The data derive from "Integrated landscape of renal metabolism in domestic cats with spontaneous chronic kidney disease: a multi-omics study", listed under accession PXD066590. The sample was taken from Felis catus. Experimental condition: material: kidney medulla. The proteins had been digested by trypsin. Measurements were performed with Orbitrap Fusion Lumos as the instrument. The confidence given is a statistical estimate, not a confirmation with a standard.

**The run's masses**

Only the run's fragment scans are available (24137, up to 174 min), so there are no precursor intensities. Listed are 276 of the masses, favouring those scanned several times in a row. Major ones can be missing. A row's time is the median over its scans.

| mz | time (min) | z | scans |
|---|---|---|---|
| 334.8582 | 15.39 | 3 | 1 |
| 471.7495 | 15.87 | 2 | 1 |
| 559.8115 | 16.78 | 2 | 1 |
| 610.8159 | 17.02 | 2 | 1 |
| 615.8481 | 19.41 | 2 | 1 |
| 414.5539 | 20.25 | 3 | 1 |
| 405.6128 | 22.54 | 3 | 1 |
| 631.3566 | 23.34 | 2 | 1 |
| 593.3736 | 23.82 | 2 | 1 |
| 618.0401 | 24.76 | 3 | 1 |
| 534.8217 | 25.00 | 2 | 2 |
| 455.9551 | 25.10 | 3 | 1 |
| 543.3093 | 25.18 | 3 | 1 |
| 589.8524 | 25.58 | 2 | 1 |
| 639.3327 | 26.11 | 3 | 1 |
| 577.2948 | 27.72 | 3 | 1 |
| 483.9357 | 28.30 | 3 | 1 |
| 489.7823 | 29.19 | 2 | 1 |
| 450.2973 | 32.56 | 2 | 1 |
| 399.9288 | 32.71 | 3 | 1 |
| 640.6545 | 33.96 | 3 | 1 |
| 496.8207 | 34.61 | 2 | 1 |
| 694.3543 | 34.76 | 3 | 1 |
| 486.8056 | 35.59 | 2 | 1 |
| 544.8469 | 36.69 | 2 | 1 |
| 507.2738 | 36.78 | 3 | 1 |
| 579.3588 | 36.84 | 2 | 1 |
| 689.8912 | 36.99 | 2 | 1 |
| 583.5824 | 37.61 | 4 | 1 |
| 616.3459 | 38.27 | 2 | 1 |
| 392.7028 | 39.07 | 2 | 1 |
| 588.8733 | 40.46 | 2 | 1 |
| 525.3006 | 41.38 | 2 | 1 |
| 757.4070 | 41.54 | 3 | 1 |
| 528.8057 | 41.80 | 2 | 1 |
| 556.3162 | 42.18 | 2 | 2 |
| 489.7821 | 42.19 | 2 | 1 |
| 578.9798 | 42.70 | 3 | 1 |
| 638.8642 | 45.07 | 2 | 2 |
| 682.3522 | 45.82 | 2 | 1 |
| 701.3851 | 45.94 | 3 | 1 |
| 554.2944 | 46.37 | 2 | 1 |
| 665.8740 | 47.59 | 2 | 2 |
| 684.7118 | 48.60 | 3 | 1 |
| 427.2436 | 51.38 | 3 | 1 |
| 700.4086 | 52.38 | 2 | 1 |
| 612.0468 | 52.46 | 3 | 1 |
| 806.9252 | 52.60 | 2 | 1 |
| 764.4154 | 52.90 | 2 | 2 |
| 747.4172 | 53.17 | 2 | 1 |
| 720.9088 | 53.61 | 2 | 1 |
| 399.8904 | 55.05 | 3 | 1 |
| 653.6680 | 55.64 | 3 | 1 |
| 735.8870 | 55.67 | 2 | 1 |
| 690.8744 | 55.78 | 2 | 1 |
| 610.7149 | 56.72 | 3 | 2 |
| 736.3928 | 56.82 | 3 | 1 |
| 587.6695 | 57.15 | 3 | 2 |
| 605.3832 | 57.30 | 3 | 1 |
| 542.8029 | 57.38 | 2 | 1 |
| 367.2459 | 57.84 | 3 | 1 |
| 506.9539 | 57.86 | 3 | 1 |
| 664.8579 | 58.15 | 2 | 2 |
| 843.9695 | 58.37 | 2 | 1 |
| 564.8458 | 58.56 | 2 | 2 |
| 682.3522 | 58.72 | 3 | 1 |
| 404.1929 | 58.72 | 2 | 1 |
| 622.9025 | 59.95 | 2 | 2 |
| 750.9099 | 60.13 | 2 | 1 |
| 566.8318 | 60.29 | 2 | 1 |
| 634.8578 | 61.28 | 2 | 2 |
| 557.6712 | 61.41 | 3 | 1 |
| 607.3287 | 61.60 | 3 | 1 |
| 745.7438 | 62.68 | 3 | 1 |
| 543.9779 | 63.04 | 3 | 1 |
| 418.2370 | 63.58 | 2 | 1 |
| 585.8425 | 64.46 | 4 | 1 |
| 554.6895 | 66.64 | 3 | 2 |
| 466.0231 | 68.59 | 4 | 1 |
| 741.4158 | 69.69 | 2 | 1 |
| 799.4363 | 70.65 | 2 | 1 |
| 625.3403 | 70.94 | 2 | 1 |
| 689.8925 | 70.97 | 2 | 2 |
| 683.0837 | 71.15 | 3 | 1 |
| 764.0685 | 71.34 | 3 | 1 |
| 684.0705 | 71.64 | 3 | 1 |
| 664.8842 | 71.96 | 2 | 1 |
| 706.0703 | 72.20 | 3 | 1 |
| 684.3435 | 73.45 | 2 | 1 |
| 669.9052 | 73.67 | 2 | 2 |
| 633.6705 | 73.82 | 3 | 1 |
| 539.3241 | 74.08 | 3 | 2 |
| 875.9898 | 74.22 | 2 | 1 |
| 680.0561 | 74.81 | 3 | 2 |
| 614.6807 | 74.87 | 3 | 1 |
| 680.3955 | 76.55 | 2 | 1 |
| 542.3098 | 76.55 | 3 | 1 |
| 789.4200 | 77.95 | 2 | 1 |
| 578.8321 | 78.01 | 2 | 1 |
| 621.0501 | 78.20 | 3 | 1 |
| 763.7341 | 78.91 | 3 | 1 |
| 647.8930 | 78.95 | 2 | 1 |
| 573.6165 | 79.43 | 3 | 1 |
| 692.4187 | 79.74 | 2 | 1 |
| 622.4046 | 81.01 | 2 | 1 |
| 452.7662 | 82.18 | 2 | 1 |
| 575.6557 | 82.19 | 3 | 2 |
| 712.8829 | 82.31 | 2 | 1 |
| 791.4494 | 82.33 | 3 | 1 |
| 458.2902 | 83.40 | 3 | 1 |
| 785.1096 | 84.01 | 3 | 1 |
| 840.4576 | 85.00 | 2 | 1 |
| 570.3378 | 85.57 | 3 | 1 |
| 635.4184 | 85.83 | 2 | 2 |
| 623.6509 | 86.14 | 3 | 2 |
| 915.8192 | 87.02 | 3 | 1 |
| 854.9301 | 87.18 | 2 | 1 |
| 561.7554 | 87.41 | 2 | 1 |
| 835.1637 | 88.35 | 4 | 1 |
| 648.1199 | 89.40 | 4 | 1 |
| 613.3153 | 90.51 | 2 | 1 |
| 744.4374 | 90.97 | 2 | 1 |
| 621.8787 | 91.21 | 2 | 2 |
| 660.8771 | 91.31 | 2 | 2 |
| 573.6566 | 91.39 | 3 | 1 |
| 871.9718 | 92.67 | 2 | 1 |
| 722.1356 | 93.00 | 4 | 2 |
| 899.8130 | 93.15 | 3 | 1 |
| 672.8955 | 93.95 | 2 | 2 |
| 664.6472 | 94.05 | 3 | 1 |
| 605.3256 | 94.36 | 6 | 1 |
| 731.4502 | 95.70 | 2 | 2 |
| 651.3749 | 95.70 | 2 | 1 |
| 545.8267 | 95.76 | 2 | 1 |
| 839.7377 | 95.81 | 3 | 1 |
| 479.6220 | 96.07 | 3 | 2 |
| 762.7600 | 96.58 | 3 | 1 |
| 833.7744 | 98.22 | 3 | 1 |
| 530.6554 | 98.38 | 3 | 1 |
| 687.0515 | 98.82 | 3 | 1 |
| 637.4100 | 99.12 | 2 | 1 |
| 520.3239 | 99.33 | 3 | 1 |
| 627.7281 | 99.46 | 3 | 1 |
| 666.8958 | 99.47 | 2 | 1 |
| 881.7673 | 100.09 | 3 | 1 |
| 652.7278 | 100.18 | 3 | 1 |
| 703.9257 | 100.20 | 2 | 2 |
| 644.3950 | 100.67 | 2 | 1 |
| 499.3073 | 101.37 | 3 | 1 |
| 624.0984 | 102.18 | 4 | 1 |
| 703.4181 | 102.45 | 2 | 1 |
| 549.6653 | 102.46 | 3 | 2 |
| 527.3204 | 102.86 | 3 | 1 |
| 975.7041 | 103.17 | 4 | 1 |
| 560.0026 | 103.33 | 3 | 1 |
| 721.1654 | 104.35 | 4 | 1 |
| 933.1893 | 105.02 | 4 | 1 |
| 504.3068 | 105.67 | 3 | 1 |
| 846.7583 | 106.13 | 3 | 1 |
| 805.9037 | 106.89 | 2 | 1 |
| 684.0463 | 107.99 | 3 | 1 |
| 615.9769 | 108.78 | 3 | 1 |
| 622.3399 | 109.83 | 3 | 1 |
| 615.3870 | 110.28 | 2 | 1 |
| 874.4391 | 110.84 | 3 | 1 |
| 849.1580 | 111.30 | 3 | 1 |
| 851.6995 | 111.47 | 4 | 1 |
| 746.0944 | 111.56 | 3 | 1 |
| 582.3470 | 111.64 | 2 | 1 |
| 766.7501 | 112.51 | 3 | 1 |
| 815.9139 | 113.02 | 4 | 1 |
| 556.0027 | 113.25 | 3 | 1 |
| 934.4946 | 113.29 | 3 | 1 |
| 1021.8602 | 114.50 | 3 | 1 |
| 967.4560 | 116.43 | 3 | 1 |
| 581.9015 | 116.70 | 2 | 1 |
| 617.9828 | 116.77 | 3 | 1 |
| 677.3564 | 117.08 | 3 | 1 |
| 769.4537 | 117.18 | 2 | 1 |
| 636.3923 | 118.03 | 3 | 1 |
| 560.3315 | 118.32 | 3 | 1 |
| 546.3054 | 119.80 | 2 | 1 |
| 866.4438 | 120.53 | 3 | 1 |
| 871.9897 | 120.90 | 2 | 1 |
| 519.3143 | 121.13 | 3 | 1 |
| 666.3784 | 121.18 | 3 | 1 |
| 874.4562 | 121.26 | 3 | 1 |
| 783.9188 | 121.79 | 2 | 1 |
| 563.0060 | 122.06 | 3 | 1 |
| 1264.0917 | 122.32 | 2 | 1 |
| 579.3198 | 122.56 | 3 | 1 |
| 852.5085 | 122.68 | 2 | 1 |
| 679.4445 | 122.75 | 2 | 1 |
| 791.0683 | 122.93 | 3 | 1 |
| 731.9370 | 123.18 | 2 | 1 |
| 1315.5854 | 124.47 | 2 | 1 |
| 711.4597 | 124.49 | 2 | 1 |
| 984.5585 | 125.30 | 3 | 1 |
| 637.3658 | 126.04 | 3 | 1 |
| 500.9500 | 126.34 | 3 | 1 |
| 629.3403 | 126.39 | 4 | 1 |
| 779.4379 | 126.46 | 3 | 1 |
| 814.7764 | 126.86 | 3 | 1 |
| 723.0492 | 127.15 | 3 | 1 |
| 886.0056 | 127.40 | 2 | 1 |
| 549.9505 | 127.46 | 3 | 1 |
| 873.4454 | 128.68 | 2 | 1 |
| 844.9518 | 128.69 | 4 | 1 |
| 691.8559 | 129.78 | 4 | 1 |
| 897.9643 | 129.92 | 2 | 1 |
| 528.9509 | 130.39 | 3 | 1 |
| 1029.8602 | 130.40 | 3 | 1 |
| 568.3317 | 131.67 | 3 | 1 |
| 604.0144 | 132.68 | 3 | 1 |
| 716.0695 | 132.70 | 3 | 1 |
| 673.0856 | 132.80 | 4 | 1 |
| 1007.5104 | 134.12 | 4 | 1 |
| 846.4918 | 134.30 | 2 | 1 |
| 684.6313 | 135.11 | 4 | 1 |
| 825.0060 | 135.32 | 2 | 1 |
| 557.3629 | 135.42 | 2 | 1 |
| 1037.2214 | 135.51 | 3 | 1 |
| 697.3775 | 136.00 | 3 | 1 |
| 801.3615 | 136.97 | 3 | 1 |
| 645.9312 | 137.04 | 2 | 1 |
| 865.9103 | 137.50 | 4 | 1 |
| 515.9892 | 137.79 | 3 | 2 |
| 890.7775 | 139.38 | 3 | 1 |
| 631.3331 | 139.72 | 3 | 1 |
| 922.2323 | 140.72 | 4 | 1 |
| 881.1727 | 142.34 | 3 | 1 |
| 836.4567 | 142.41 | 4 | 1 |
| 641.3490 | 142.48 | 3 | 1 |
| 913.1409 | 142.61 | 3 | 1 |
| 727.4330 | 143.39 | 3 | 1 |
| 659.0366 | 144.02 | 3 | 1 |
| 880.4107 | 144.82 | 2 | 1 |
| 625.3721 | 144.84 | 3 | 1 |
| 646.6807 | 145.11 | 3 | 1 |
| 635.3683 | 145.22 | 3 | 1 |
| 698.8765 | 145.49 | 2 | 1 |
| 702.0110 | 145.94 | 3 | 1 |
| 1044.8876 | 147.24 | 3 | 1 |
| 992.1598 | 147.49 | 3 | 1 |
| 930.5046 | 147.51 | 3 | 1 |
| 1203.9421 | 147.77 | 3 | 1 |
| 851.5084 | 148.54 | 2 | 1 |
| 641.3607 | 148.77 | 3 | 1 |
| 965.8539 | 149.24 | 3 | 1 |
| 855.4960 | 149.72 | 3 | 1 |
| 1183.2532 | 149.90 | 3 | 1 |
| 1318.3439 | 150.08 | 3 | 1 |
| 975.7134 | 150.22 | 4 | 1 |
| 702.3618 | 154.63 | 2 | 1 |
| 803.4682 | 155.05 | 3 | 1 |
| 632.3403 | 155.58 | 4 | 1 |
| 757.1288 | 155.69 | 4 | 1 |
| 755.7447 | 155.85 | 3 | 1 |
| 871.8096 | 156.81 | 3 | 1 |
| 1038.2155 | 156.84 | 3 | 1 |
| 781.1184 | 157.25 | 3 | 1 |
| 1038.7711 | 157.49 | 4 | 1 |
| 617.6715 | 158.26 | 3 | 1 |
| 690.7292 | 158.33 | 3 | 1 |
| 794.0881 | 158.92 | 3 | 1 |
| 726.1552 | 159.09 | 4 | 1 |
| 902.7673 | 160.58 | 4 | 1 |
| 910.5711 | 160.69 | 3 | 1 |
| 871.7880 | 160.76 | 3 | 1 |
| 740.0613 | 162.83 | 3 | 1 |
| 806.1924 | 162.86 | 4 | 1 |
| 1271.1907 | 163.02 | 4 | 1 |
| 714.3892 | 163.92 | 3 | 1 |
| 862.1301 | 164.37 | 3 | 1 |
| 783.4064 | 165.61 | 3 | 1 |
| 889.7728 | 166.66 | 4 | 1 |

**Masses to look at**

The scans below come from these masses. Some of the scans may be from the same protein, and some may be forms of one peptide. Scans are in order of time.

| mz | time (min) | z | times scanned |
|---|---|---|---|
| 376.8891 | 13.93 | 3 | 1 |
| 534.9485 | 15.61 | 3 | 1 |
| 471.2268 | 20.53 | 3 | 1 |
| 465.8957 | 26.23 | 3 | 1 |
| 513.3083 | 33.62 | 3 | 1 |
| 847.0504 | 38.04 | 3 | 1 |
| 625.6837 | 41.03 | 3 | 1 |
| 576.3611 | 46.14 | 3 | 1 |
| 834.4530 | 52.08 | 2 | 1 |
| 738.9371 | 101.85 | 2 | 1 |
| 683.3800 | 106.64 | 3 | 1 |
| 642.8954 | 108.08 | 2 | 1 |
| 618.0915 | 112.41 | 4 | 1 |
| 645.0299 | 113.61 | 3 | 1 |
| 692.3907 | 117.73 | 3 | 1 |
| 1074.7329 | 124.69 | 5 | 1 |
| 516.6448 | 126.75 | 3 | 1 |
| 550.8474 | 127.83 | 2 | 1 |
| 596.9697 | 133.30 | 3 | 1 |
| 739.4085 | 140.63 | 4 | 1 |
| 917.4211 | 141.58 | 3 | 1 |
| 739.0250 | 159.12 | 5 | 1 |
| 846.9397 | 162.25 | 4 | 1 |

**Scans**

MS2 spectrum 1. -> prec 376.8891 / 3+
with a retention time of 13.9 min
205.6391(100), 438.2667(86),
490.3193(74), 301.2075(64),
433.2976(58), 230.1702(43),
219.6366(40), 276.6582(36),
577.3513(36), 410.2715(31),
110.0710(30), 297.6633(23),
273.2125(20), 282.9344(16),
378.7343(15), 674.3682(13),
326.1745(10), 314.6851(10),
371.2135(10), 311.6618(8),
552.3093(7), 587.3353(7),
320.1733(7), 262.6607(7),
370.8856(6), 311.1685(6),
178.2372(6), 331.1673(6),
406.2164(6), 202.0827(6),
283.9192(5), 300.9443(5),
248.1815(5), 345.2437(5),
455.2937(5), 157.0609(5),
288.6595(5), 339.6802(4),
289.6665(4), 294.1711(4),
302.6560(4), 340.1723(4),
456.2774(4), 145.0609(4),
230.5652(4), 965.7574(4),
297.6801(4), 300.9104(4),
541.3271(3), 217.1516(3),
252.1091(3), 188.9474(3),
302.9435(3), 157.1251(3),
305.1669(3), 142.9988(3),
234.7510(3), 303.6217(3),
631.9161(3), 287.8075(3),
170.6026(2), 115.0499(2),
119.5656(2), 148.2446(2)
Fragment annotation: {"y2 +GK[TMT6plex]": 433.2976, "y2++": 217.1516, "y3 +G": 490.3193, "y4 +S": 577.3513, "b1 +[TMT6plex]-A": 301.2075, "b2 +H": 438.2667, "b2++": 219.6366, "b3 +N": 552.3093, "b3++": 276.6582, "b4++ +S": 320.1733, "y5-NH3": 674.3682, "y6-NH3++": 406.2164, "b4-H2O++": 311.1685, "b4-NH3++": 311.6618, "b5-H2O++": 339.6802, "b5-NH3++": 340.1723, "a1": 273.2125, "a2": 410.2715, "p-H2O+++": 370.8856, "p-NH3+++": 371.2135, "int. GG": 115.0499, "int. SG": 145.0609, "int. NS": 202.0827, "int. HN": 252.1091, "immonium H": 110.0710, "tag ion": 230.1702}
Likeliest peptide: [TMT6plex]-AHNSGGK[TMT6plex], 95%

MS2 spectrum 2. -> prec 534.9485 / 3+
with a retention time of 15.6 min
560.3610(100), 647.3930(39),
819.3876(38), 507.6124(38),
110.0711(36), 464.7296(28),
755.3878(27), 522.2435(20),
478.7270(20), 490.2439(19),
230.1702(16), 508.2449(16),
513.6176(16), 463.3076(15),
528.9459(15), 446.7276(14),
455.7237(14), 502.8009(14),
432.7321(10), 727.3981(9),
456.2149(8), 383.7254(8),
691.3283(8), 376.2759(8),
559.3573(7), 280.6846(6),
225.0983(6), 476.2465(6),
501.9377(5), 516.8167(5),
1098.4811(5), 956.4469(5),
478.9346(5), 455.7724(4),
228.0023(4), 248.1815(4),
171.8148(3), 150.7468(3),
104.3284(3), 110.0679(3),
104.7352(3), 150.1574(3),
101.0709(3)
Fragment annotation: {"y1 +K[TMT6plex]": 376.2759, "y2 +S": 463.3076, "y3 +P": 560.3610, "y3++": 280.6846, "y4 +S": 647.3930, "b4": 691.3283, "b5 +Q": 819.3876, "b6 +H": 956.4469, "b6++": 478.7270, "b7++ +S": 522.2435, "y5-H2O++": 383.7254, "b5-CH4SO": 755.3878, "p-CH4SO+++": 513.6176, "p-H2O+++": 528.9459, "int. HS": 225.0983, "immonium Q": 101.0709, "immonium H": 110.0711, "tag ion": 230.1702}
Likeliest peptide: [TMT6plex]-QM[Oxidation]EGQHSPSK[TMT6plex], 99%

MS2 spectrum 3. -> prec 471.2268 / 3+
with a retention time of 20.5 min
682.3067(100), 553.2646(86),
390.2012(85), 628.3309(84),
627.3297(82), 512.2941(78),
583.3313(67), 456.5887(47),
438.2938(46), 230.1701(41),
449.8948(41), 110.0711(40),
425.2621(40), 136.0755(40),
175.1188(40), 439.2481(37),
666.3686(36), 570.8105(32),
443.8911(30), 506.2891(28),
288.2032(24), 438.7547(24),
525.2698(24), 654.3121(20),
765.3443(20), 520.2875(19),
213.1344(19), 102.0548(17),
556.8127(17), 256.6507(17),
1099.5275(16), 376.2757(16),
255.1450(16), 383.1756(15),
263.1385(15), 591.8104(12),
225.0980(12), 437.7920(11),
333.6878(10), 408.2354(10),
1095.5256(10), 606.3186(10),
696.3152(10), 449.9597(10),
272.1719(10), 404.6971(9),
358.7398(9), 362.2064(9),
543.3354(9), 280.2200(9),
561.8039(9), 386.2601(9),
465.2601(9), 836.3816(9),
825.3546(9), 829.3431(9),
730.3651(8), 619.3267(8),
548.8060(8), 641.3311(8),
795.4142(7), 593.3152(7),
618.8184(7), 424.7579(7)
Fragment annotation: {"y1 +R": 175.1188, "y2 +L": 288.2032, "y3 +H": 425.2621, "y3++": 213.1344, "y4 +S": 512.2941, "y4++": 256.6507, "y5 +A": 583.3313, "y6 +M[Oxidation]": 730.3651, "b1 +[TMT6plex]-C[Carbamidomethyl]": 390.2012, "b2 +Y": 553.2646, "b3 +E": 682.3067, "b4 +M[Oxidation]": 829.3431, "y3-NH3": 408.2354, "y6-CH4SO": 666.3686, "y7-CH4SO": 795.4142, "b4-CH4SO": 765.3443, "b5-CH4SO": 836.3816, "a1": 362.2064, "a2": 525.2698, "a3": 654.3121, "p-CH4SO+++": 449.8948, "int. SH": 225.0980, "immonium E": 102.0548, "immonium H": 110.0711, "immonium Y": 136.0755, "tag ion": 230.1701}
Likeliest peptide: [TMT6plex]-C[Carbamidomethyl]YEM[Oxidation]ASHLR, 99%

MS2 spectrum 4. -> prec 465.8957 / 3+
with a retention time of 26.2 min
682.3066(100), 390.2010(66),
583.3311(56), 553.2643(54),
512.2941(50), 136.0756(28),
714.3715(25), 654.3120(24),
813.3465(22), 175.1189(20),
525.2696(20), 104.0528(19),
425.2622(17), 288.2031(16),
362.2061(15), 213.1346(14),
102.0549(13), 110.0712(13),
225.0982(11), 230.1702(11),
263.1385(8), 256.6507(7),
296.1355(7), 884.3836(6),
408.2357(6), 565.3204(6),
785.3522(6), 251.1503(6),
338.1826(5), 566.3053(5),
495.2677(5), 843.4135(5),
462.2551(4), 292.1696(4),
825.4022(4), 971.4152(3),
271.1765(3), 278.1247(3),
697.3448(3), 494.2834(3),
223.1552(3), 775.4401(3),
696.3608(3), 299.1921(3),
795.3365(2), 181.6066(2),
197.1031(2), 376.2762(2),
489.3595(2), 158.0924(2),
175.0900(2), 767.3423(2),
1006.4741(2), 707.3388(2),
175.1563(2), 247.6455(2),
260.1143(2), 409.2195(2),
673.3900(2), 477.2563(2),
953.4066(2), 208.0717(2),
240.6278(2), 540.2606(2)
Against scan 3, this peptide measures about 15.99 Da lighter. Recurring here: scan 3's b3, y1, y2, y3, y3++, y4, y4++ and y5. Moved by the same mass: scan 3's b4 to 813.3465, y6 to 714.3715.
Fragment annotation: {"y1 +R": 175.1189, "y2 +L": 288.2031, "y3 +H": 425.2622, "y3++": 213.1346, "y4 +S": 512.2941, "y4++": 256.6507, "y5 +A": 583.3311, "y5++": 292.1696, "y6 +M": 714.3715, "y7 +E": 843.4135, "y8 +Y": 1006.4741, "b1 +[TMT6plex]-C[Carbamidomethyl]": 390.2010, "b2 +Y": 553.2643, "b3 +E": 682.3066, "b4 +M": 813.3465, "b5 +A": 884.3836, "b6 +S": 971.4152, "y1-NH3": 158.0924, "y2-NH3": 271.1765, "y3-NH3": 408.2357, "y4-H2O": 494.2834, "y4-NH3": 495.2677, "y4-H2O++": 247.6455, "y5-H2O": 565.3204, "y5-NH3": 566.3053, "y6-H2O": 696.3608, "y6-NH3": 697.3448, "y7-H2O": 825.4022, "b4-H2O": 795.3365, "b6-H2O": 953.4066, "a1": 362.2061, "a2": 525.2696, "a3": 654.3120, "a4": 785.3522, "int. SH-CO": 197.1031, "int. HL-CO": 223.1552, "int. SH": 225.0982, "int. HL": 251.1503, "int. ASH-H2O": 278.1247, "int. ASH": 296.1355, "int. SHL": 338.1826, "int. ASHL": 409.2195, "immonium E": 102.0549, "immonium M": 104.0528, "immonium H": 110.0712, "immonium Y": 136.0756, "tag ion": 230.1702}
Likeliest peptide: [TMT6plex]-C[Carbamidomethyl]YEMASHLR, 99%

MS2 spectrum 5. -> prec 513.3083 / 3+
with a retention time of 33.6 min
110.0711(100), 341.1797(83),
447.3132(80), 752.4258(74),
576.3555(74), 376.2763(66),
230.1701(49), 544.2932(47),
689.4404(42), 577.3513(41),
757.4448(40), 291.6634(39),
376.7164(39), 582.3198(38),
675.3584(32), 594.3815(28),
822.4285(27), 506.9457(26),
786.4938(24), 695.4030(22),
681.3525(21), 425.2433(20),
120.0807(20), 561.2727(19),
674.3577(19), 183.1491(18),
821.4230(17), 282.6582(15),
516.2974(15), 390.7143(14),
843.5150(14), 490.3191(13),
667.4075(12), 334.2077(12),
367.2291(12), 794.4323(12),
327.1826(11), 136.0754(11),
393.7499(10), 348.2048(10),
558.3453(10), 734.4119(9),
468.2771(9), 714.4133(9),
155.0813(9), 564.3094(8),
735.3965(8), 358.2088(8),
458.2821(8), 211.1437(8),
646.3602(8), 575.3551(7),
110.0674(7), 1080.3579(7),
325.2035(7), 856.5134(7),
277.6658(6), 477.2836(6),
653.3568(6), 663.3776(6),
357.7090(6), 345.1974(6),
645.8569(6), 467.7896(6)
Fragment annotation: {"y1 +K[TMT6plex]": 376.2763, "y2 +A": 447.3132, "y3 +E": 576.3555, "y4 +L": 689.4404, "y5 +P": 786.4938, "y5++": 393.7499, "y6 +G": 843.5150, "b1 +[TMT6plex]-H": 367.2291, "b2 +T": 468.2771, "b3 +N": 582.3198, "b3++": 291.6634, "b4 +L": 695.4030, "b4++": 348.2048, "b5 +G": 752.4258, "b5++": 376.7164, "b6++ +P": 425.2433, "y3-H2O": 558.3453, "b3-H2O": 564.3094, "b3-H2O++": 282.6582, "b5-H2O": 734.4119, "b5-NH3": 735.3965, "a4": 667.4075, "int. GP": 155.0813, "int. PL-CO": 183.1491, "int. PL": 211.1437, "immonium H": 110.0711, "tag ion": 230.1701}
Likeliest peptide: [TMT6plex]-HTNLGPLEAK[TMT6plex], 99%
Probably mixed in: [TMT6plex]-DESLFHSNK[TMT6plex] (3+), giving y2 490.3191, b3 561.2727, y3 577.3513, b4 674.3577, y4 714.4133, b5 821.4230

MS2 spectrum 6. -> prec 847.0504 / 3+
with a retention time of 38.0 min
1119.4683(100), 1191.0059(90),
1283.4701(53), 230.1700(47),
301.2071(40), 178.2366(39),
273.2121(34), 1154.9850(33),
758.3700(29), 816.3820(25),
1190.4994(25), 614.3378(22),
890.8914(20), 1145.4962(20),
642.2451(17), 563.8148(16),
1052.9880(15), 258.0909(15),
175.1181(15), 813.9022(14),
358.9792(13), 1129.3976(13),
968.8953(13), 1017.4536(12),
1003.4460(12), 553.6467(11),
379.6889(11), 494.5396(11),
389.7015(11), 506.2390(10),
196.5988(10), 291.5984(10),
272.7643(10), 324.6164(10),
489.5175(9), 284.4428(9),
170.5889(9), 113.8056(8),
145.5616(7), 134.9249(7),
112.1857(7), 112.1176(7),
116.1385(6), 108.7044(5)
Fragment annotation: no assignments
Likeliest peptide: no peptide assigned

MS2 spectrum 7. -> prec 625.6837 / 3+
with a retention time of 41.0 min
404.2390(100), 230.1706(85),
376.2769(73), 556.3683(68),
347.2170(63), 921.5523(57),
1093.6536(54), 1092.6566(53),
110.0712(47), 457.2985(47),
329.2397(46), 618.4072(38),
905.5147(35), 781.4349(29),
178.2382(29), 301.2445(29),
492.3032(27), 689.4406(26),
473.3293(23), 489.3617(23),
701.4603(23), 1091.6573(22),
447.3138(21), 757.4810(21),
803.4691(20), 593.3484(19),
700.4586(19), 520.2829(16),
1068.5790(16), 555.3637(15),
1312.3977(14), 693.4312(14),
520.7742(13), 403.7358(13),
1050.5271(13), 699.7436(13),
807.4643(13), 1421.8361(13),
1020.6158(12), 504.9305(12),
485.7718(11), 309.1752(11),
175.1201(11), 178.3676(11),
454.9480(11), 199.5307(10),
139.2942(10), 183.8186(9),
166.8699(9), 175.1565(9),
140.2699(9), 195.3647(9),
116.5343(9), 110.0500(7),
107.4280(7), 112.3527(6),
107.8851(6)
Fragment annotation: {"y1 +K[TMT6plex]": 376.2769, "y2 +I": 489.3617, "y3 +E": 618.4072, "y4 +A": 689.4406, "y6 +SE": 905.5147, "y7 +Y": 1068.5790, "b2 +[TMT6plex]-NI": 457.2985, "b3 +V": 556.3683, "b4 +H": 693.4312, "b4++": 347.2170, "b5 +N": 807.4643, "b5++": 404.2390, "b6++ +Y": 485.7718, "b7-H2O++": 520.2829, "b7-NH3++": 520.7742, "immonium H": 110.0712, "tag ion": 230.1706}
Likeliest peptide: [TMT6plex]-NIVHNYSEAEIK[TMT6plex], 99%

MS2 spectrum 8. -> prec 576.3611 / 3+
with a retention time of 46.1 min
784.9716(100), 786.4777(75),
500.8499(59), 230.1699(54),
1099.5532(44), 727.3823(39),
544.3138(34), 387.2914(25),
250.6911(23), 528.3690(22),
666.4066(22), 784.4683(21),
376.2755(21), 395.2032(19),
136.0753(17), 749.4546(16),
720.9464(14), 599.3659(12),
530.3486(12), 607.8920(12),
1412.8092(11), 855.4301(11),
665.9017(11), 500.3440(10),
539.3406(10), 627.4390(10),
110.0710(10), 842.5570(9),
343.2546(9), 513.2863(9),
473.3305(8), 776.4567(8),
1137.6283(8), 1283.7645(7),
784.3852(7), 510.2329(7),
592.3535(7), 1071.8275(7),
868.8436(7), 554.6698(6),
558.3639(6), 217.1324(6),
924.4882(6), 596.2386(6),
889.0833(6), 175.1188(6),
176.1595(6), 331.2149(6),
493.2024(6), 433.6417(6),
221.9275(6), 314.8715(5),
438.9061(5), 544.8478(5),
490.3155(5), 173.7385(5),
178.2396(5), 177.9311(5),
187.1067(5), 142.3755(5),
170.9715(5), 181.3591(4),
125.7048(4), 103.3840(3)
Fragment annotation: {"y1 +K[TMT6plex]": 376.2755, "y2 +P": 473.3305, "y3 +G": 530.3486, "y5++ +IK[TMT6plex]": 500.8499, "y6++ +D": 558.3639, "y7++ +V": 607.8920, "y9++ +PE": 720.9464, "b3 +[TMT6plex]-GPE": 513.2863, "b5 +VD": 727.3823, "b7++ +IK[TMT6plex]": 599.3659, "int. IK[TMT6plex]G": 528.3690, "tag ion": 230.1699}
Likeliest peptide: [TMT6plex]-GPEVDIK[TMT6plex]GPK[TMT6plex], 85%

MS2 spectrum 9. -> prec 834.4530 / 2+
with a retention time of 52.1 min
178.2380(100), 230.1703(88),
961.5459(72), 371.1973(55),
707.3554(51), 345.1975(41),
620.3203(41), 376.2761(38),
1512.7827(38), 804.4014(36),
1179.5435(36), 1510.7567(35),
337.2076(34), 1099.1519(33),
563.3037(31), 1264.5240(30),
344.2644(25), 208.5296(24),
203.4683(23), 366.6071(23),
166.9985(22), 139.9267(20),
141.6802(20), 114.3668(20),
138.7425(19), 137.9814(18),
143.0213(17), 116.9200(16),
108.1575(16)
Fragment annotation: {"y1 +K[TMT6plex]": 376.2761, "y7": 961.5459, "b1 +[TMT6plex]-D": 345.1975, "b3 +FA": 563.3037, "b4 +G": 620.3203, "b5 +S": 707.3554, "b6 +P": 804.4014, "b10": 1179.5435, "tag ion": 230.1703}
Likeliest peptide: [TMT6plex]-DFAGSPNSSSLK[TMT6plex], 99%

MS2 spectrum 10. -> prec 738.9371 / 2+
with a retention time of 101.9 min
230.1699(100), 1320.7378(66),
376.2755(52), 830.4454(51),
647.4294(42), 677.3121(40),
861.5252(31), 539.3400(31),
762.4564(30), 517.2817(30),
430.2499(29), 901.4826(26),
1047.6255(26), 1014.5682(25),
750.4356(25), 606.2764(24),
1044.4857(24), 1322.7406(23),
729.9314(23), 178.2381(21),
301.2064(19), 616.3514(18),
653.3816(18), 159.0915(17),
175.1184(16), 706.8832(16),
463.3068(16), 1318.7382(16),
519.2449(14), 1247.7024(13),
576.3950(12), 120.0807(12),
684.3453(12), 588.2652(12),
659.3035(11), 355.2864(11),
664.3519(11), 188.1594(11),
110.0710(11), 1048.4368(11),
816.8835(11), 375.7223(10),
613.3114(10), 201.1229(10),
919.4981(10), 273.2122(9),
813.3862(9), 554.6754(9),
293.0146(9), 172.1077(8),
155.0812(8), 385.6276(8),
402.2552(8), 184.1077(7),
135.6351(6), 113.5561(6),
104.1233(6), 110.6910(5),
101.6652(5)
Fragment annotation: {"y1 +K[TMT6plex]": 376.2755, "y2 +S": 463.3068, "y3 +L": 576.3950, "y4 +A": 647.4294, "y5 +D": 762.4564, "y6 +V": 861.5252, "y8 +SV": 1047.6255, "b1 +[TMT6plex]-A": 301.2064, "b2 +E": 430.2499, "b3 +S": 517.2817, "b4 +V": 616.3514, "b6 +VD": 830.4454, "b7 +A": 901.4826, "b8 +L": 1014.5682, "a1": 273.2122, "a2": 402.2552, "p-H2O++": 729.9314, "tag ion": 230.1699}
Likeliest peptide: [TMT6plex]-AESVVDALSK[TMT6plex], 99%

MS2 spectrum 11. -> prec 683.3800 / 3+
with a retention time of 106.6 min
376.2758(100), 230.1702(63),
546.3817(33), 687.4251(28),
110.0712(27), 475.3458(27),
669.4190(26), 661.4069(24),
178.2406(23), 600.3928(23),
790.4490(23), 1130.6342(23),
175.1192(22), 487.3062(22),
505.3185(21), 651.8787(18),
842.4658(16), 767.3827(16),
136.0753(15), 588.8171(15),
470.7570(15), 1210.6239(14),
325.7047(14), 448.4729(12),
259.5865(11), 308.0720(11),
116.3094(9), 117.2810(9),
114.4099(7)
Fragment annotation: {"y1 +K[TMT6plex]": 376.2758, "y2 +V": 475.3458, "y3 +A": 546.3817, "y4 +D": 661.4069, "y5 +E": 790.4490, "b3 +[TMT6plex]-SLG": 487.3062, "b4 +L": 600.3928, "b5 +S": 687.4251, "b10": 1130.6342, "b5-H2O": 669.4190, "tag ion": 230.1702}
Likeliest peptide: [TMT6plex]-SLGLSLSGGEQEDAVK[TMT6plex], 99%

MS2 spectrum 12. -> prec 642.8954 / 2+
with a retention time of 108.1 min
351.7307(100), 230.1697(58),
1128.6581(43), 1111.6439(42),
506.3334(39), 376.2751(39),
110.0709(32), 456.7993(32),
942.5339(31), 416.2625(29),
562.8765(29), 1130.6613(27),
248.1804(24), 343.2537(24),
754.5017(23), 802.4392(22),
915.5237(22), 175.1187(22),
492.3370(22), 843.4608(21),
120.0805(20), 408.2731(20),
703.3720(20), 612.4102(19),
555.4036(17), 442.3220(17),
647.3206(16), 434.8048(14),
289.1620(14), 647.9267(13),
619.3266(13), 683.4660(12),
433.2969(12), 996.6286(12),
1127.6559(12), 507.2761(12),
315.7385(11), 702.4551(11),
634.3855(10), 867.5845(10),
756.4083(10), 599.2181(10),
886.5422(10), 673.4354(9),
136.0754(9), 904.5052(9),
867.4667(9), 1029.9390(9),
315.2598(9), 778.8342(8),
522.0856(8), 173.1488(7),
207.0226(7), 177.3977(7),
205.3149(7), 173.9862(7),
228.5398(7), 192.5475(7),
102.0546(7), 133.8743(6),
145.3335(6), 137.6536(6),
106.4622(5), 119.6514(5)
Fragment annotation: {"y1 +R": 175.1187, "y2 +N": 289.1620, "y7": 843.4608, "y8 +V": 942.5339, "b1 +[TMT6plex]-L": 343.2537, "b2 +V": 442.3220, "b3 +I": 555.4036, "b4 +Q": 683.4660, "b5 +A": 754.5017, "b6 +L": 867.5845, "b7 +E": 996.6286, "a1": 315.2598, "p-NH3++": 634.3855, "immonium E": 102.0546, "tag ion": 230.1697}
Likeliest peptide: [TMT6plex]-LVIQALENR, 99%
Probably mixed in: [TMT6plex]-K[TMT6plex]DIPVLVATDVAAR (3+), giving y4 416.2625, b2 702.4551, y7 703.3720, y8 802.4392, y9 915.5237, y11 1111.6439

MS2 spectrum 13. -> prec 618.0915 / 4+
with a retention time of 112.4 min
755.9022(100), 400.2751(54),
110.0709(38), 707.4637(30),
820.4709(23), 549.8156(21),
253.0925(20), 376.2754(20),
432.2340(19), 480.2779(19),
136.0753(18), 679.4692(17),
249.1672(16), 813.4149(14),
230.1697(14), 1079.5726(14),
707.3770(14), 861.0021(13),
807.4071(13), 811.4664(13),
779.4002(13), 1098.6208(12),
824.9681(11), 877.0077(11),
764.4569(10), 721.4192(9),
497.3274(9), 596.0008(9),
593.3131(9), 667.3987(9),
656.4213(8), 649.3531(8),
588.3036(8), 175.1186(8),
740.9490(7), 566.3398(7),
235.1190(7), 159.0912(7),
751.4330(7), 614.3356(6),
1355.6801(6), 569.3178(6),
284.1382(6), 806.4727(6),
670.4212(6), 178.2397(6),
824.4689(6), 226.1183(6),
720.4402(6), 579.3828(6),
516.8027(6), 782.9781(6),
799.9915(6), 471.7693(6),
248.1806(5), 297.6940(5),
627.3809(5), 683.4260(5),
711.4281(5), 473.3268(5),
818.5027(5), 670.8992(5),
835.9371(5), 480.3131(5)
Fragment annotation: {"y1 +R": 175.1186, "y3 +WA": 432.2340, "y7": 1098.6208, "y7++": 549.8156, "y8++ +E": 614.3356, "y9++ +W": 707.3770, "y10++ +P": 755.9022, "y11++ +D": 813.4149, "y12+++ +H": 588.3036, "b2 +[TMT6plex]-GL": 400.2751, "b3 +P": 497.3274, "b5 +PI": 707.4637, "b7++ +HD": 480.2779, "a5": 679.4692, "int. HD": 253.0925, "int. PW": 284.1382, "int. PK[TMT6plex]PD": 667.3987, "immonium H": 110.0709, "immonium W": 159.0912, "tag ion": 230.1697}
Likeliest peptide: [TMT6plex]-GLPPIHDPWEPK[TMT6plex]PDWAR, 99%

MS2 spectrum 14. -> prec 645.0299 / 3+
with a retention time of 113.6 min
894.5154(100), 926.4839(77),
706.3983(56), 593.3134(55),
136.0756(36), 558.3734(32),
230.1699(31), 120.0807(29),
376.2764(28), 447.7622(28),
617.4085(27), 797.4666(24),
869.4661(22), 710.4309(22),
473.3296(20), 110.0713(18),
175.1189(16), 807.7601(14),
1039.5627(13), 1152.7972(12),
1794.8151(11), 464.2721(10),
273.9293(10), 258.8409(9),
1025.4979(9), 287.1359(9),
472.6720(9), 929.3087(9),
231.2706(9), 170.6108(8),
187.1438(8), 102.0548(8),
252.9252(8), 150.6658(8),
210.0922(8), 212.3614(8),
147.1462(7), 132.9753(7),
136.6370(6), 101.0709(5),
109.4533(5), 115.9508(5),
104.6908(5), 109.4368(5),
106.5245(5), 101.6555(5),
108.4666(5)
Fragment annotation: {"y1 +R": 175.1189, "y6": 710.4309, "y7 +S": 797.4666, "y8 +P": 894.5154, "y8++": 447.7622, "b2 +[TMT6plex]-YA": 464.2721, "b3 +E": 593.3134, "b4 +I": 706.3983, "b5 +Y": 869.4661, "b6 +G": 926.4839, "b7 +I": 1039.5627, "immonium E": 102.0548, "immonium H": 110.0713, "immonium Y": 136.0756, "tag ion": 230.1699}
Likeliest peptide: [TMT6plex]-YAEIYGIPSAHTLLR, 99%

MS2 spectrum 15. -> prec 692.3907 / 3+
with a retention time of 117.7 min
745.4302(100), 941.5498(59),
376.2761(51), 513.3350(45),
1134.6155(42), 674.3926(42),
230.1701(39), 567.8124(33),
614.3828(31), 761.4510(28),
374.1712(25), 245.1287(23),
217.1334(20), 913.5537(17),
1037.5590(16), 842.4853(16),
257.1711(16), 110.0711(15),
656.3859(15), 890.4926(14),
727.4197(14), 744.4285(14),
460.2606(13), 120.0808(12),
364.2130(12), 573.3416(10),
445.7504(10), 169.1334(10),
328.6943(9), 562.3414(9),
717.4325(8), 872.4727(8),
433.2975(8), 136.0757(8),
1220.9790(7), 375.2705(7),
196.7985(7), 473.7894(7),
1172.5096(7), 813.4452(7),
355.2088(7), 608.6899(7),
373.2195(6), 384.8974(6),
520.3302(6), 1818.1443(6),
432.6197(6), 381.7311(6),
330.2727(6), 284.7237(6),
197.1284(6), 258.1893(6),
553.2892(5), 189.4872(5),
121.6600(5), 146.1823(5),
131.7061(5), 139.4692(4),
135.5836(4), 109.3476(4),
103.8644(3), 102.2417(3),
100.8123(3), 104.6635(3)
Fragment annotation: {"y1 +K[TMT6plex]": 376.2761, "y2 +H": 513.3350, "y2++": 257.1711, "y3 +T": 614.3828, "y4 +F": 761.4510, "y5 +E": 890.4926, "y5++": 445.7504, "y6 +F": 1037.5590, "y7 +P": 1134.6155, "y7++": 567.8124, "b2 +[TMT6plex]-ET": 460.2606, "b3 +I": 573.3416, "b4 +T": 674.3926, "b5 +A": 745.4302, "b6 +P": 842.4853, "b7 +V": 941.5498, "y4-NH3": 744.4285, "b4-H2O": 656.3859, "b5-H2O": 727.4197, "a5": 717.4325, "a7": 913.5537, "int. PV-CO": 169.1334, "int. PV": 197.1284, "int. PF-CO": 217.1334, "int. PF": 245.1287, "int. PFE": 374.1712, "immonium H": 110.0711, "immonium F": 120.0808, "tag ion": 230.1701}
Likeliest peptide: [TMT6plex]-ETITAPVPFEFTHK[TMT6plex], 99%

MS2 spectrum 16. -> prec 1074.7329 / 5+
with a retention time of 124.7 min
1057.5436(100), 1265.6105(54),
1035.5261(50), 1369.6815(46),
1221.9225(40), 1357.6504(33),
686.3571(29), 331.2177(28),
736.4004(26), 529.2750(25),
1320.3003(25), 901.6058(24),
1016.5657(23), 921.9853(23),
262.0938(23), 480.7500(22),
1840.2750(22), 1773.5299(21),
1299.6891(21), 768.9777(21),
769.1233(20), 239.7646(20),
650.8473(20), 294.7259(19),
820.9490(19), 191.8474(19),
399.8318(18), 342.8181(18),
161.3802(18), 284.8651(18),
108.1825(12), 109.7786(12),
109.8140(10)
Fragment annotation: no assignments
Likeliest peptide: unassigned

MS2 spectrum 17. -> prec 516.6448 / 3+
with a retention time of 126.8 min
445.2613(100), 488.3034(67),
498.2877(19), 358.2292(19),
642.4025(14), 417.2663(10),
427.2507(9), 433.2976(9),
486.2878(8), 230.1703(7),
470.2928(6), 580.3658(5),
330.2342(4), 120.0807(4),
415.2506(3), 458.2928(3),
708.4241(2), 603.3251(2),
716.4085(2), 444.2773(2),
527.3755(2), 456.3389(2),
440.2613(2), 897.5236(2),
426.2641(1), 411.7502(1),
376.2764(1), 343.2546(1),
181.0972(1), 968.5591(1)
Fragment annotation: {"y1 +K[TMT6plex]": 376.2764, "y2 +G": 433.2976, "y3 +F": 580.3658, "y5 +GA": 708.4241, "b1 +[TMT6plex]-L": 343.2546, "b2 +L": 456.3389, "b3 +A": 527.3755, "b4 +D": 642.4025, "b7 +PTG": 897.5236, "b8 +A": 968.5591, "immonium F": 120.0807, "tag ion": 230.1703}
Likeliest peptide: [TMT6plex]-LLADPTGAFGK[TMT6plex], 99%

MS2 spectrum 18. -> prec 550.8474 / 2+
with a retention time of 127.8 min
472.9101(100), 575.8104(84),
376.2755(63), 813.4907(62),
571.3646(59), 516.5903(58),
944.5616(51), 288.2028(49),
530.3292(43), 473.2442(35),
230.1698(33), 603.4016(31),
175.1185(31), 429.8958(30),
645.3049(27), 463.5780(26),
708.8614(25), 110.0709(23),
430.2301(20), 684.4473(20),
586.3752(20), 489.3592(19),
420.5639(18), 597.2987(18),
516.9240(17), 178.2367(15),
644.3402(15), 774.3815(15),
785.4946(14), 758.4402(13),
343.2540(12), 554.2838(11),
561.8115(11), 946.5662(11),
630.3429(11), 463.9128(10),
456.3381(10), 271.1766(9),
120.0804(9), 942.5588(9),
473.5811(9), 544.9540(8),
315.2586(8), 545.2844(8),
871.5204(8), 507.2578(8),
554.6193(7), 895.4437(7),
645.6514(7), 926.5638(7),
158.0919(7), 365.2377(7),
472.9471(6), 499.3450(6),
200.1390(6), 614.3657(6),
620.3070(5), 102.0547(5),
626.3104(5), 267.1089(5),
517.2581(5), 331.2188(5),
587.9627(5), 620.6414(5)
Fragment annotation: {"y1 +R": 175.1185, "y2 +L": 288.2028, "y4 +LE": 530.3292, "y6 +LD": 758.4402, "b1 +[TMT6plex]-L": 343.2540, "b2 +L": 456.3381, "b3 +D": 571.3646, "b4 +L": 684.4473, "b5 +E": 813.4907, "y1-NH3": 158.0919, "y2-NH3": 271.1766, "a1": 315.2586, "a5": 785.4946, "immonium E": 102.0547, "tag ion": 230.1698}
Likeliest peptide: [TMT6plex]-LLDLELR, 99%

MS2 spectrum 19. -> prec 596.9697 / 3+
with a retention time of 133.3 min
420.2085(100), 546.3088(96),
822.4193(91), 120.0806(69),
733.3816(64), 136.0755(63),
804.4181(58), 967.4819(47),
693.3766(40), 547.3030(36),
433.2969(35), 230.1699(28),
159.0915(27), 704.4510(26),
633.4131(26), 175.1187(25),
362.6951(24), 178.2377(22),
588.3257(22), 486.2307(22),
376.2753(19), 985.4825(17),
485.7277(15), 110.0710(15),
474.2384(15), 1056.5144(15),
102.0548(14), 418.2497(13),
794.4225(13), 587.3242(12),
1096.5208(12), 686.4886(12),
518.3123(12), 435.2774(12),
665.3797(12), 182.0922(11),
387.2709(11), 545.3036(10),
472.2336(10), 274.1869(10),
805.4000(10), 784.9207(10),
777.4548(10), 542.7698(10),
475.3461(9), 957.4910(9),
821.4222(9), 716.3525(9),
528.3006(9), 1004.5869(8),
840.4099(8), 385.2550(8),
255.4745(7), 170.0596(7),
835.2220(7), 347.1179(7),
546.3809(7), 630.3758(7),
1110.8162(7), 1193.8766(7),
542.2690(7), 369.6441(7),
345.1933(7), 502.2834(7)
Fragment annotation: {"y1 +R": 175.1187, "y2 +V": 274.1869, "y3 +L": 387.2709, "y4 +C[Carbamidomethyl]": 547.3030, "y5 +W": 733.3816, "y6 +A": 804.4181, "y7 +Y": 967.4819, "y8 +E": 1096.5208, "b2 +[TMT6plex]-ST": 418.2497, "b3 +Q": 546.3088, "b4 +F": 693.3766, "b5 +E": 822.4193, "b6 +Y": 985.4825, "b7 +A": 1056.5144, "y5-NH3": 716.3525, "b3-H2O": 528.3006, "b5-NH3": 805.4000, "a3": 518.3123, "a4": 665.3797, "a5": 794.4225, "a6": 957.4910, "int. WC[Carbamidomethyl]": 347.1179, "immonium E": 102.0548, "immonium F": 120.0806, "immonium Y": 136.0755, "immonium W": 159.0915, "tag ion": 230.1699}
Likeliest peptide: [TMT6plex]-STQFEYAWC[Carbamidomethyl]LVR, 99%

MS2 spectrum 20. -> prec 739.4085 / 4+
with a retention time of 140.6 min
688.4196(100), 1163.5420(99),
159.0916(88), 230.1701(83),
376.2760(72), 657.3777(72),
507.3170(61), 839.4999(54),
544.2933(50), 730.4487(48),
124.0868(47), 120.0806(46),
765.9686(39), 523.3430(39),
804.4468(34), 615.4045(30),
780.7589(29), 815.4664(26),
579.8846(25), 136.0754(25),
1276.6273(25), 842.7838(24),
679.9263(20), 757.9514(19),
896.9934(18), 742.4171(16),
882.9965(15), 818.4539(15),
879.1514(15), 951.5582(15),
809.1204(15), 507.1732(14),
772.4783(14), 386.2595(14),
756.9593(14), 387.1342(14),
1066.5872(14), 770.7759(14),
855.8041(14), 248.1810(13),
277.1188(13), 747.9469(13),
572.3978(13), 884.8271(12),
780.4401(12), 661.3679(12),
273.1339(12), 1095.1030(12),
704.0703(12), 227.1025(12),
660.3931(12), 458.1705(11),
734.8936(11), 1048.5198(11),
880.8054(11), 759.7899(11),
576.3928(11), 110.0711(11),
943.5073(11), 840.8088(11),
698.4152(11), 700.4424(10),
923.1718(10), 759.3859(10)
Fragment annotation: {"y1 +K[TMT6plex]": 376.2760, "y4 +PSQ": 688.4196, "y5++ +K[TMT6plex]": 523.3430, "y6++ +I": 579.8846, "y7++ +A": 615.4045, "y8++ +E": 679.9263, "y9++ +T": 730.4487, "y10++ +A": 765.9686, "y11++ +F": 839.4999, "b3 +[TMT6plex]-AQD": 544.2933, "b4 +I": 657.3777, "b5 +F": 804.4468, "b7 +ED": 1048.5198, "b8 +D": 1163.5420, "b9 +I": 1276.6273, "y10-H2O++": 756.9593, "y15-H2O++": 1066.5872, "int. FE": 277.1188, "int. FEDD": 507.1732, "immonium F": 120.0806, "tag ion": 230.1701}
Likeliest peptide: [TMT6plex]-AQDIFEDDIFATEAIK[TMT6plex]PSQK[TMT6plex] isolated at M+1, 99%

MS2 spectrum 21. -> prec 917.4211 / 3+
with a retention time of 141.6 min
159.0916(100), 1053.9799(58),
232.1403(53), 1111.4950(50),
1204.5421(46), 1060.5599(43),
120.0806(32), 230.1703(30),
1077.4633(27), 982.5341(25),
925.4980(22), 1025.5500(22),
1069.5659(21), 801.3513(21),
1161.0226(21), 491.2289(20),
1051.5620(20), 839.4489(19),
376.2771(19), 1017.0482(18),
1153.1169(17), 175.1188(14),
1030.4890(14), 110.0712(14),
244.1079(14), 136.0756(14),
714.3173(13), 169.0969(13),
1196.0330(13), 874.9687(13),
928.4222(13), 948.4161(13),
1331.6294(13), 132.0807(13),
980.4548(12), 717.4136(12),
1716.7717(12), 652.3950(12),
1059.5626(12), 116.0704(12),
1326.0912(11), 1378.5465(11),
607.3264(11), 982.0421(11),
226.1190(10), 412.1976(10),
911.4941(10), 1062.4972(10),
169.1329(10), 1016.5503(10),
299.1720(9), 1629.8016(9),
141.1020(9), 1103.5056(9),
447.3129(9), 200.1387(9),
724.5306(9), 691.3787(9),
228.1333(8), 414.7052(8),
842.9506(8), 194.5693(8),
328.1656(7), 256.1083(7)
Fragment annotation: no assignments
Likeliest peptide: unknown

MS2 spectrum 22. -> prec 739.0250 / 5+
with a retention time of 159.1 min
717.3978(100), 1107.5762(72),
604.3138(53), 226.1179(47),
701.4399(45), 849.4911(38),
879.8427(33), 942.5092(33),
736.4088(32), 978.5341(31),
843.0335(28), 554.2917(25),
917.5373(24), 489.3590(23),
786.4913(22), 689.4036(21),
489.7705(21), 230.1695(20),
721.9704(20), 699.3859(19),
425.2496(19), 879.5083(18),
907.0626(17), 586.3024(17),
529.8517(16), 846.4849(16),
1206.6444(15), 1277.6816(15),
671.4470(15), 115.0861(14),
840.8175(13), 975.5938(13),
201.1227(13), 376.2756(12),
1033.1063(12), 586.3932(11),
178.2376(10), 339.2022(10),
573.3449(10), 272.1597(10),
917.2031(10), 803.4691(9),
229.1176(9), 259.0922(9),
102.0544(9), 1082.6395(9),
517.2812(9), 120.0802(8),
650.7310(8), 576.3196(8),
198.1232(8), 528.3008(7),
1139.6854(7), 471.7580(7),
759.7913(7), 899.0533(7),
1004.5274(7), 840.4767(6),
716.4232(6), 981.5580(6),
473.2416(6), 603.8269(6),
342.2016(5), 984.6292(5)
Fragment annotation: {"y1 +K[TMT6plex]": 376.2756, "y2 +L": 489.3590, "y4 +PD": 701.4399, "y5++ +K[TMT6plex]": 529.8517, "y6++ +L": 586.3932, "y8++ +GL": 671.4470, "y9++ +T": 721.9704, "y10++ +E": 786.4913, "y11++ +I": 843.0335, "y12++ +Q": 907.0626, "y13++ +H": 975.5938, "y13+++": 650.7310, "y14++ +D": 1033.1063, "y15++ +V": 1082.6395, "y16+++ +I": 759.7913, "y17+++ +M": 803.4691, "y18+++ +E": 846.4849, "y19+++ +V": 879.5083, "y20+++ +L": 917.2031, "b3 +[TMT6plex]-EAS": 517.2812, "b4 +S": 604.3138, "b5 +L": 717.3978, "b7 +PQ": 942.5092, "b4-H2O": 586.3024, "b5-H2O": 699.3859, "a4": 576.3196, "a5": 689.4036, "int. PQ-CO": 198.1232, "int. SL": 201.1227, "int. PQ": 226.1179, "int. VE": 229.1176, "int. TGL": 272.1597, "int. LPQ": 339.2022, "int. LVE": 342.2016, "int. LVEM": 473.2416, "immonium E": 102.0544, "tag ion": 230.1695, "y19+++ iso1": 879.8427, "y20+++ iso1": 917.5373}
Likeliest peptide: [TMT6plex]-EASSLPQLVEMIVDHQIETGLLK[TMT6plex]PDLK[TMT6plex], 99%

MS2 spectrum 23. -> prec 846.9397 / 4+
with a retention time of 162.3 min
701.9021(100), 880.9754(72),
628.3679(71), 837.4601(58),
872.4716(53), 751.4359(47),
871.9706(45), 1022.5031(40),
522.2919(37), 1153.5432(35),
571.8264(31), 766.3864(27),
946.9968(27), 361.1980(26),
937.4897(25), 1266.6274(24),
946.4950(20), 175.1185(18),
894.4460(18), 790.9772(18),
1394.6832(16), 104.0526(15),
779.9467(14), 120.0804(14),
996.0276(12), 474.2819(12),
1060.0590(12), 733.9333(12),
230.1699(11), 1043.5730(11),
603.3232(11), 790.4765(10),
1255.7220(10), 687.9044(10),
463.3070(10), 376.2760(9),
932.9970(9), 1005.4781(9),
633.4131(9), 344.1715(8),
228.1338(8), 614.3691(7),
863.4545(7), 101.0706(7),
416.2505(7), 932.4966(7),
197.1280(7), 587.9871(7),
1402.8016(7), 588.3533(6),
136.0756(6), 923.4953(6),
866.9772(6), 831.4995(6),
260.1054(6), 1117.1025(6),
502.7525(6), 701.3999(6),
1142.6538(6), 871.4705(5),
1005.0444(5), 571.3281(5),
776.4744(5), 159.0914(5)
Fragment annotation: {"y1 +R": 175.1185, "y2 +W": 361.1980, "y3 +I": 474.2819, "y4 +E": 603.3232, "y5 +Y": 766.3864, "y6 +Q": 894.4460, "y7 +Q": 1022.5031, "y8 +M": 1153.5432, "y9 +L": 1266.6274, "y10 +Q": 1394.6832, "b3 +[TMT6plex]-DK[TMT6plex]E": 831.4995, "b3++": 416.2505, "b5 +PD": 1043.5730, "b5++": 522.2919, "b6 +V": 1142.6538, "b6++": 571.8264, "b7 +L": 1255.7220, "b7++": 628.3679, "b8 +F": 1402.8016, "b8++": 701.9021, "b9++ +V": 751.4359, "b10++ +G": 779.9467, "b11++ +D": 837.4601, "b12++ +S": 880.9754, "b13++ +M": 946.4950, "b14++ +V": 996.0276, "b15++ +Q": 1060.0590, "y2-NH3": 344.1715, "y7-NH3": 1005.4781, "y7-H2O++": 502.7525, "b12-H2O++": 871.9706, "b13-H2O++": 937.4897, "int. VQ": 228.1338, "int. MQ": 260.1054, "immonium Q": 101.0706, "immonium M": 104.0526, "immonium F": 120.0804, "immonium Y": 136.0756, "immonium W": 159.0914, "tag ion": 230.1699, "b12-H2O++ iso1": 872.4716, "b13++ iso1": 946.9968}
Likeliest peptide: [TMT6plex]-DK[TMT6plex]EPDVLFVGDSMVQLMQQYEIWR, 99%

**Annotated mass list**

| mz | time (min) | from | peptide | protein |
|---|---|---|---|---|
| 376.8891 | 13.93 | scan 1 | [TMT6plex]-AHNSGGK[TMT6plex] | Peroxiredoxin-5 (A0ABI7YRC6) |
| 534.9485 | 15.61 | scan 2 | [TMT6plex]-QM[Oxidation]EGQHSPSK[TMT6plex] | CAST |
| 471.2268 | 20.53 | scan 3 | [TMT6plex]-C[Carbamidomethyl]YEM[Oxidation]ASHLR | PFN1 |
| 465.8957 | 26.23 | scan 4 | [TMT6plex]-C[Carbamidomethyl]YEMASHLR | PFN1 |
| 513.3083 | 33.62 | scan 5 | [TMT6plex]-HTNLGPLEAK[TMT6plex] | C8A |
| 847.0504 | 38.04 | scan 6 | unknown | - |
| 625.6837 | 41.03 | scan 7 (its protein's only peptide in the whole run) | [TMT6plex]-NIVHNYSEAEIK[TMT6plex] | EPN1 (rests on one peptide) |
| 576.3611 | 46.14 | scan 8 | [TMT6plex]-GPEVDIK[TMT6plex]GPK[TMT6plex] | AHNAK |
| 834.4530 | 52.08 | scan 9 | [TMT6plex]-DFAGSPNSSSLK[TMT6plex] | CAST |
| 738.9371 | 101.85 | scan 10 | [TMT6plex]-AESVVDALSK[TMT6plex] | AASS |
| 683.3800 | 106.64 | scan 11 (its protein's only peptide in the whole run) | [TMT6plex]-SLGLSLSGGEQEDAVK[TMT6plex] | NAGK (rests on one peptide) |
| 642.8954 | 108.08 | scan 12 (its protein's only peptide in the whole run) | [TMT6plex]-LVIQALENR | NIF3L1 (rests on one peptide) |
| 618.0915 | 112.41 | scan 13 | [TMT6plex]-GLPPIHDPWEPK[TMT6plex]PDWAR | NHERF2 |
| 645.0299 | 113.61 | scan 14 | [TMT6plex]-YAEIYGIPSAHTLLR | AASS |
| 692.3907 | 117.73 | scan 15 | [TMT6plex]-ETITAPVPFEFTHK[TMT6plex] | GFM1 |
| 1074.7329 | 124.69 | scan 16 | unknown | - |
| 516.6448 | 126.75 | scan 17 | [TMT6plex]-LLADPTGAFGK[TMT6plex] | Peroxiredoxin-5 (A0ABI7YRC6) |
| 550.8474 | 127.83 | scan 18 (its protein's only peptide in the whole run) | [TMT6plex]-LLDLELR | CSAD (rests on one peptide) |
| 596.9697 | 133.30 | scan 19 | [TMT6plex]-STQFEYAWC[Carbamidomethyl]LVR | FIS1 |
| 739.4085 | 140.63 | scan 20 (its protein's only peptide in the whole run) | [TMT6plex]-AQDIFEDDIFATEAIK[TMT6plex]PSQK[TMT6plex] isolated at M+1 | FAM21/CAPZIP domain-containing protein (A0ABI7WTT3) (rests on one peptide) |
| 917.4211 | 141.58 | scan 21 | unknown | - |
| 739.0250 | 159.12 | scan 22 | [TMT6plex]-EASSLPQLVEMIVDHQIETGLLK[TMT6plex]PDLK[TMT6plex] | SLC4A4 |
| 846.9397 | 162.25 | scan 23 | [TMT6plex]-DK[TMT6plex]EPDVLFVGDSMVQLMQQYEIWR | PAFAH1B2 |

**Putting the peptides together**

- Scans 1 and 17: 2 peptides of Peroxiredoxin-5 (A0ABI7YRC6). These scans cover residues 86-92 and 95-105 of its 160 residues.
- Scans 2 and 9: 2 peptides of Calpastatin (CAST, A0ABI7WUM1). These scans cover residues 97-106 and 603-614 of its 799 residues.
- Scans 10 and 14: 2 peptides of Saccharopine dehydrogenase (NAD(+), L-glutamate-forming) (AASS, A0ABI7W0N0). These scans cover residues 781-795 and 884-893 of its 999 residues.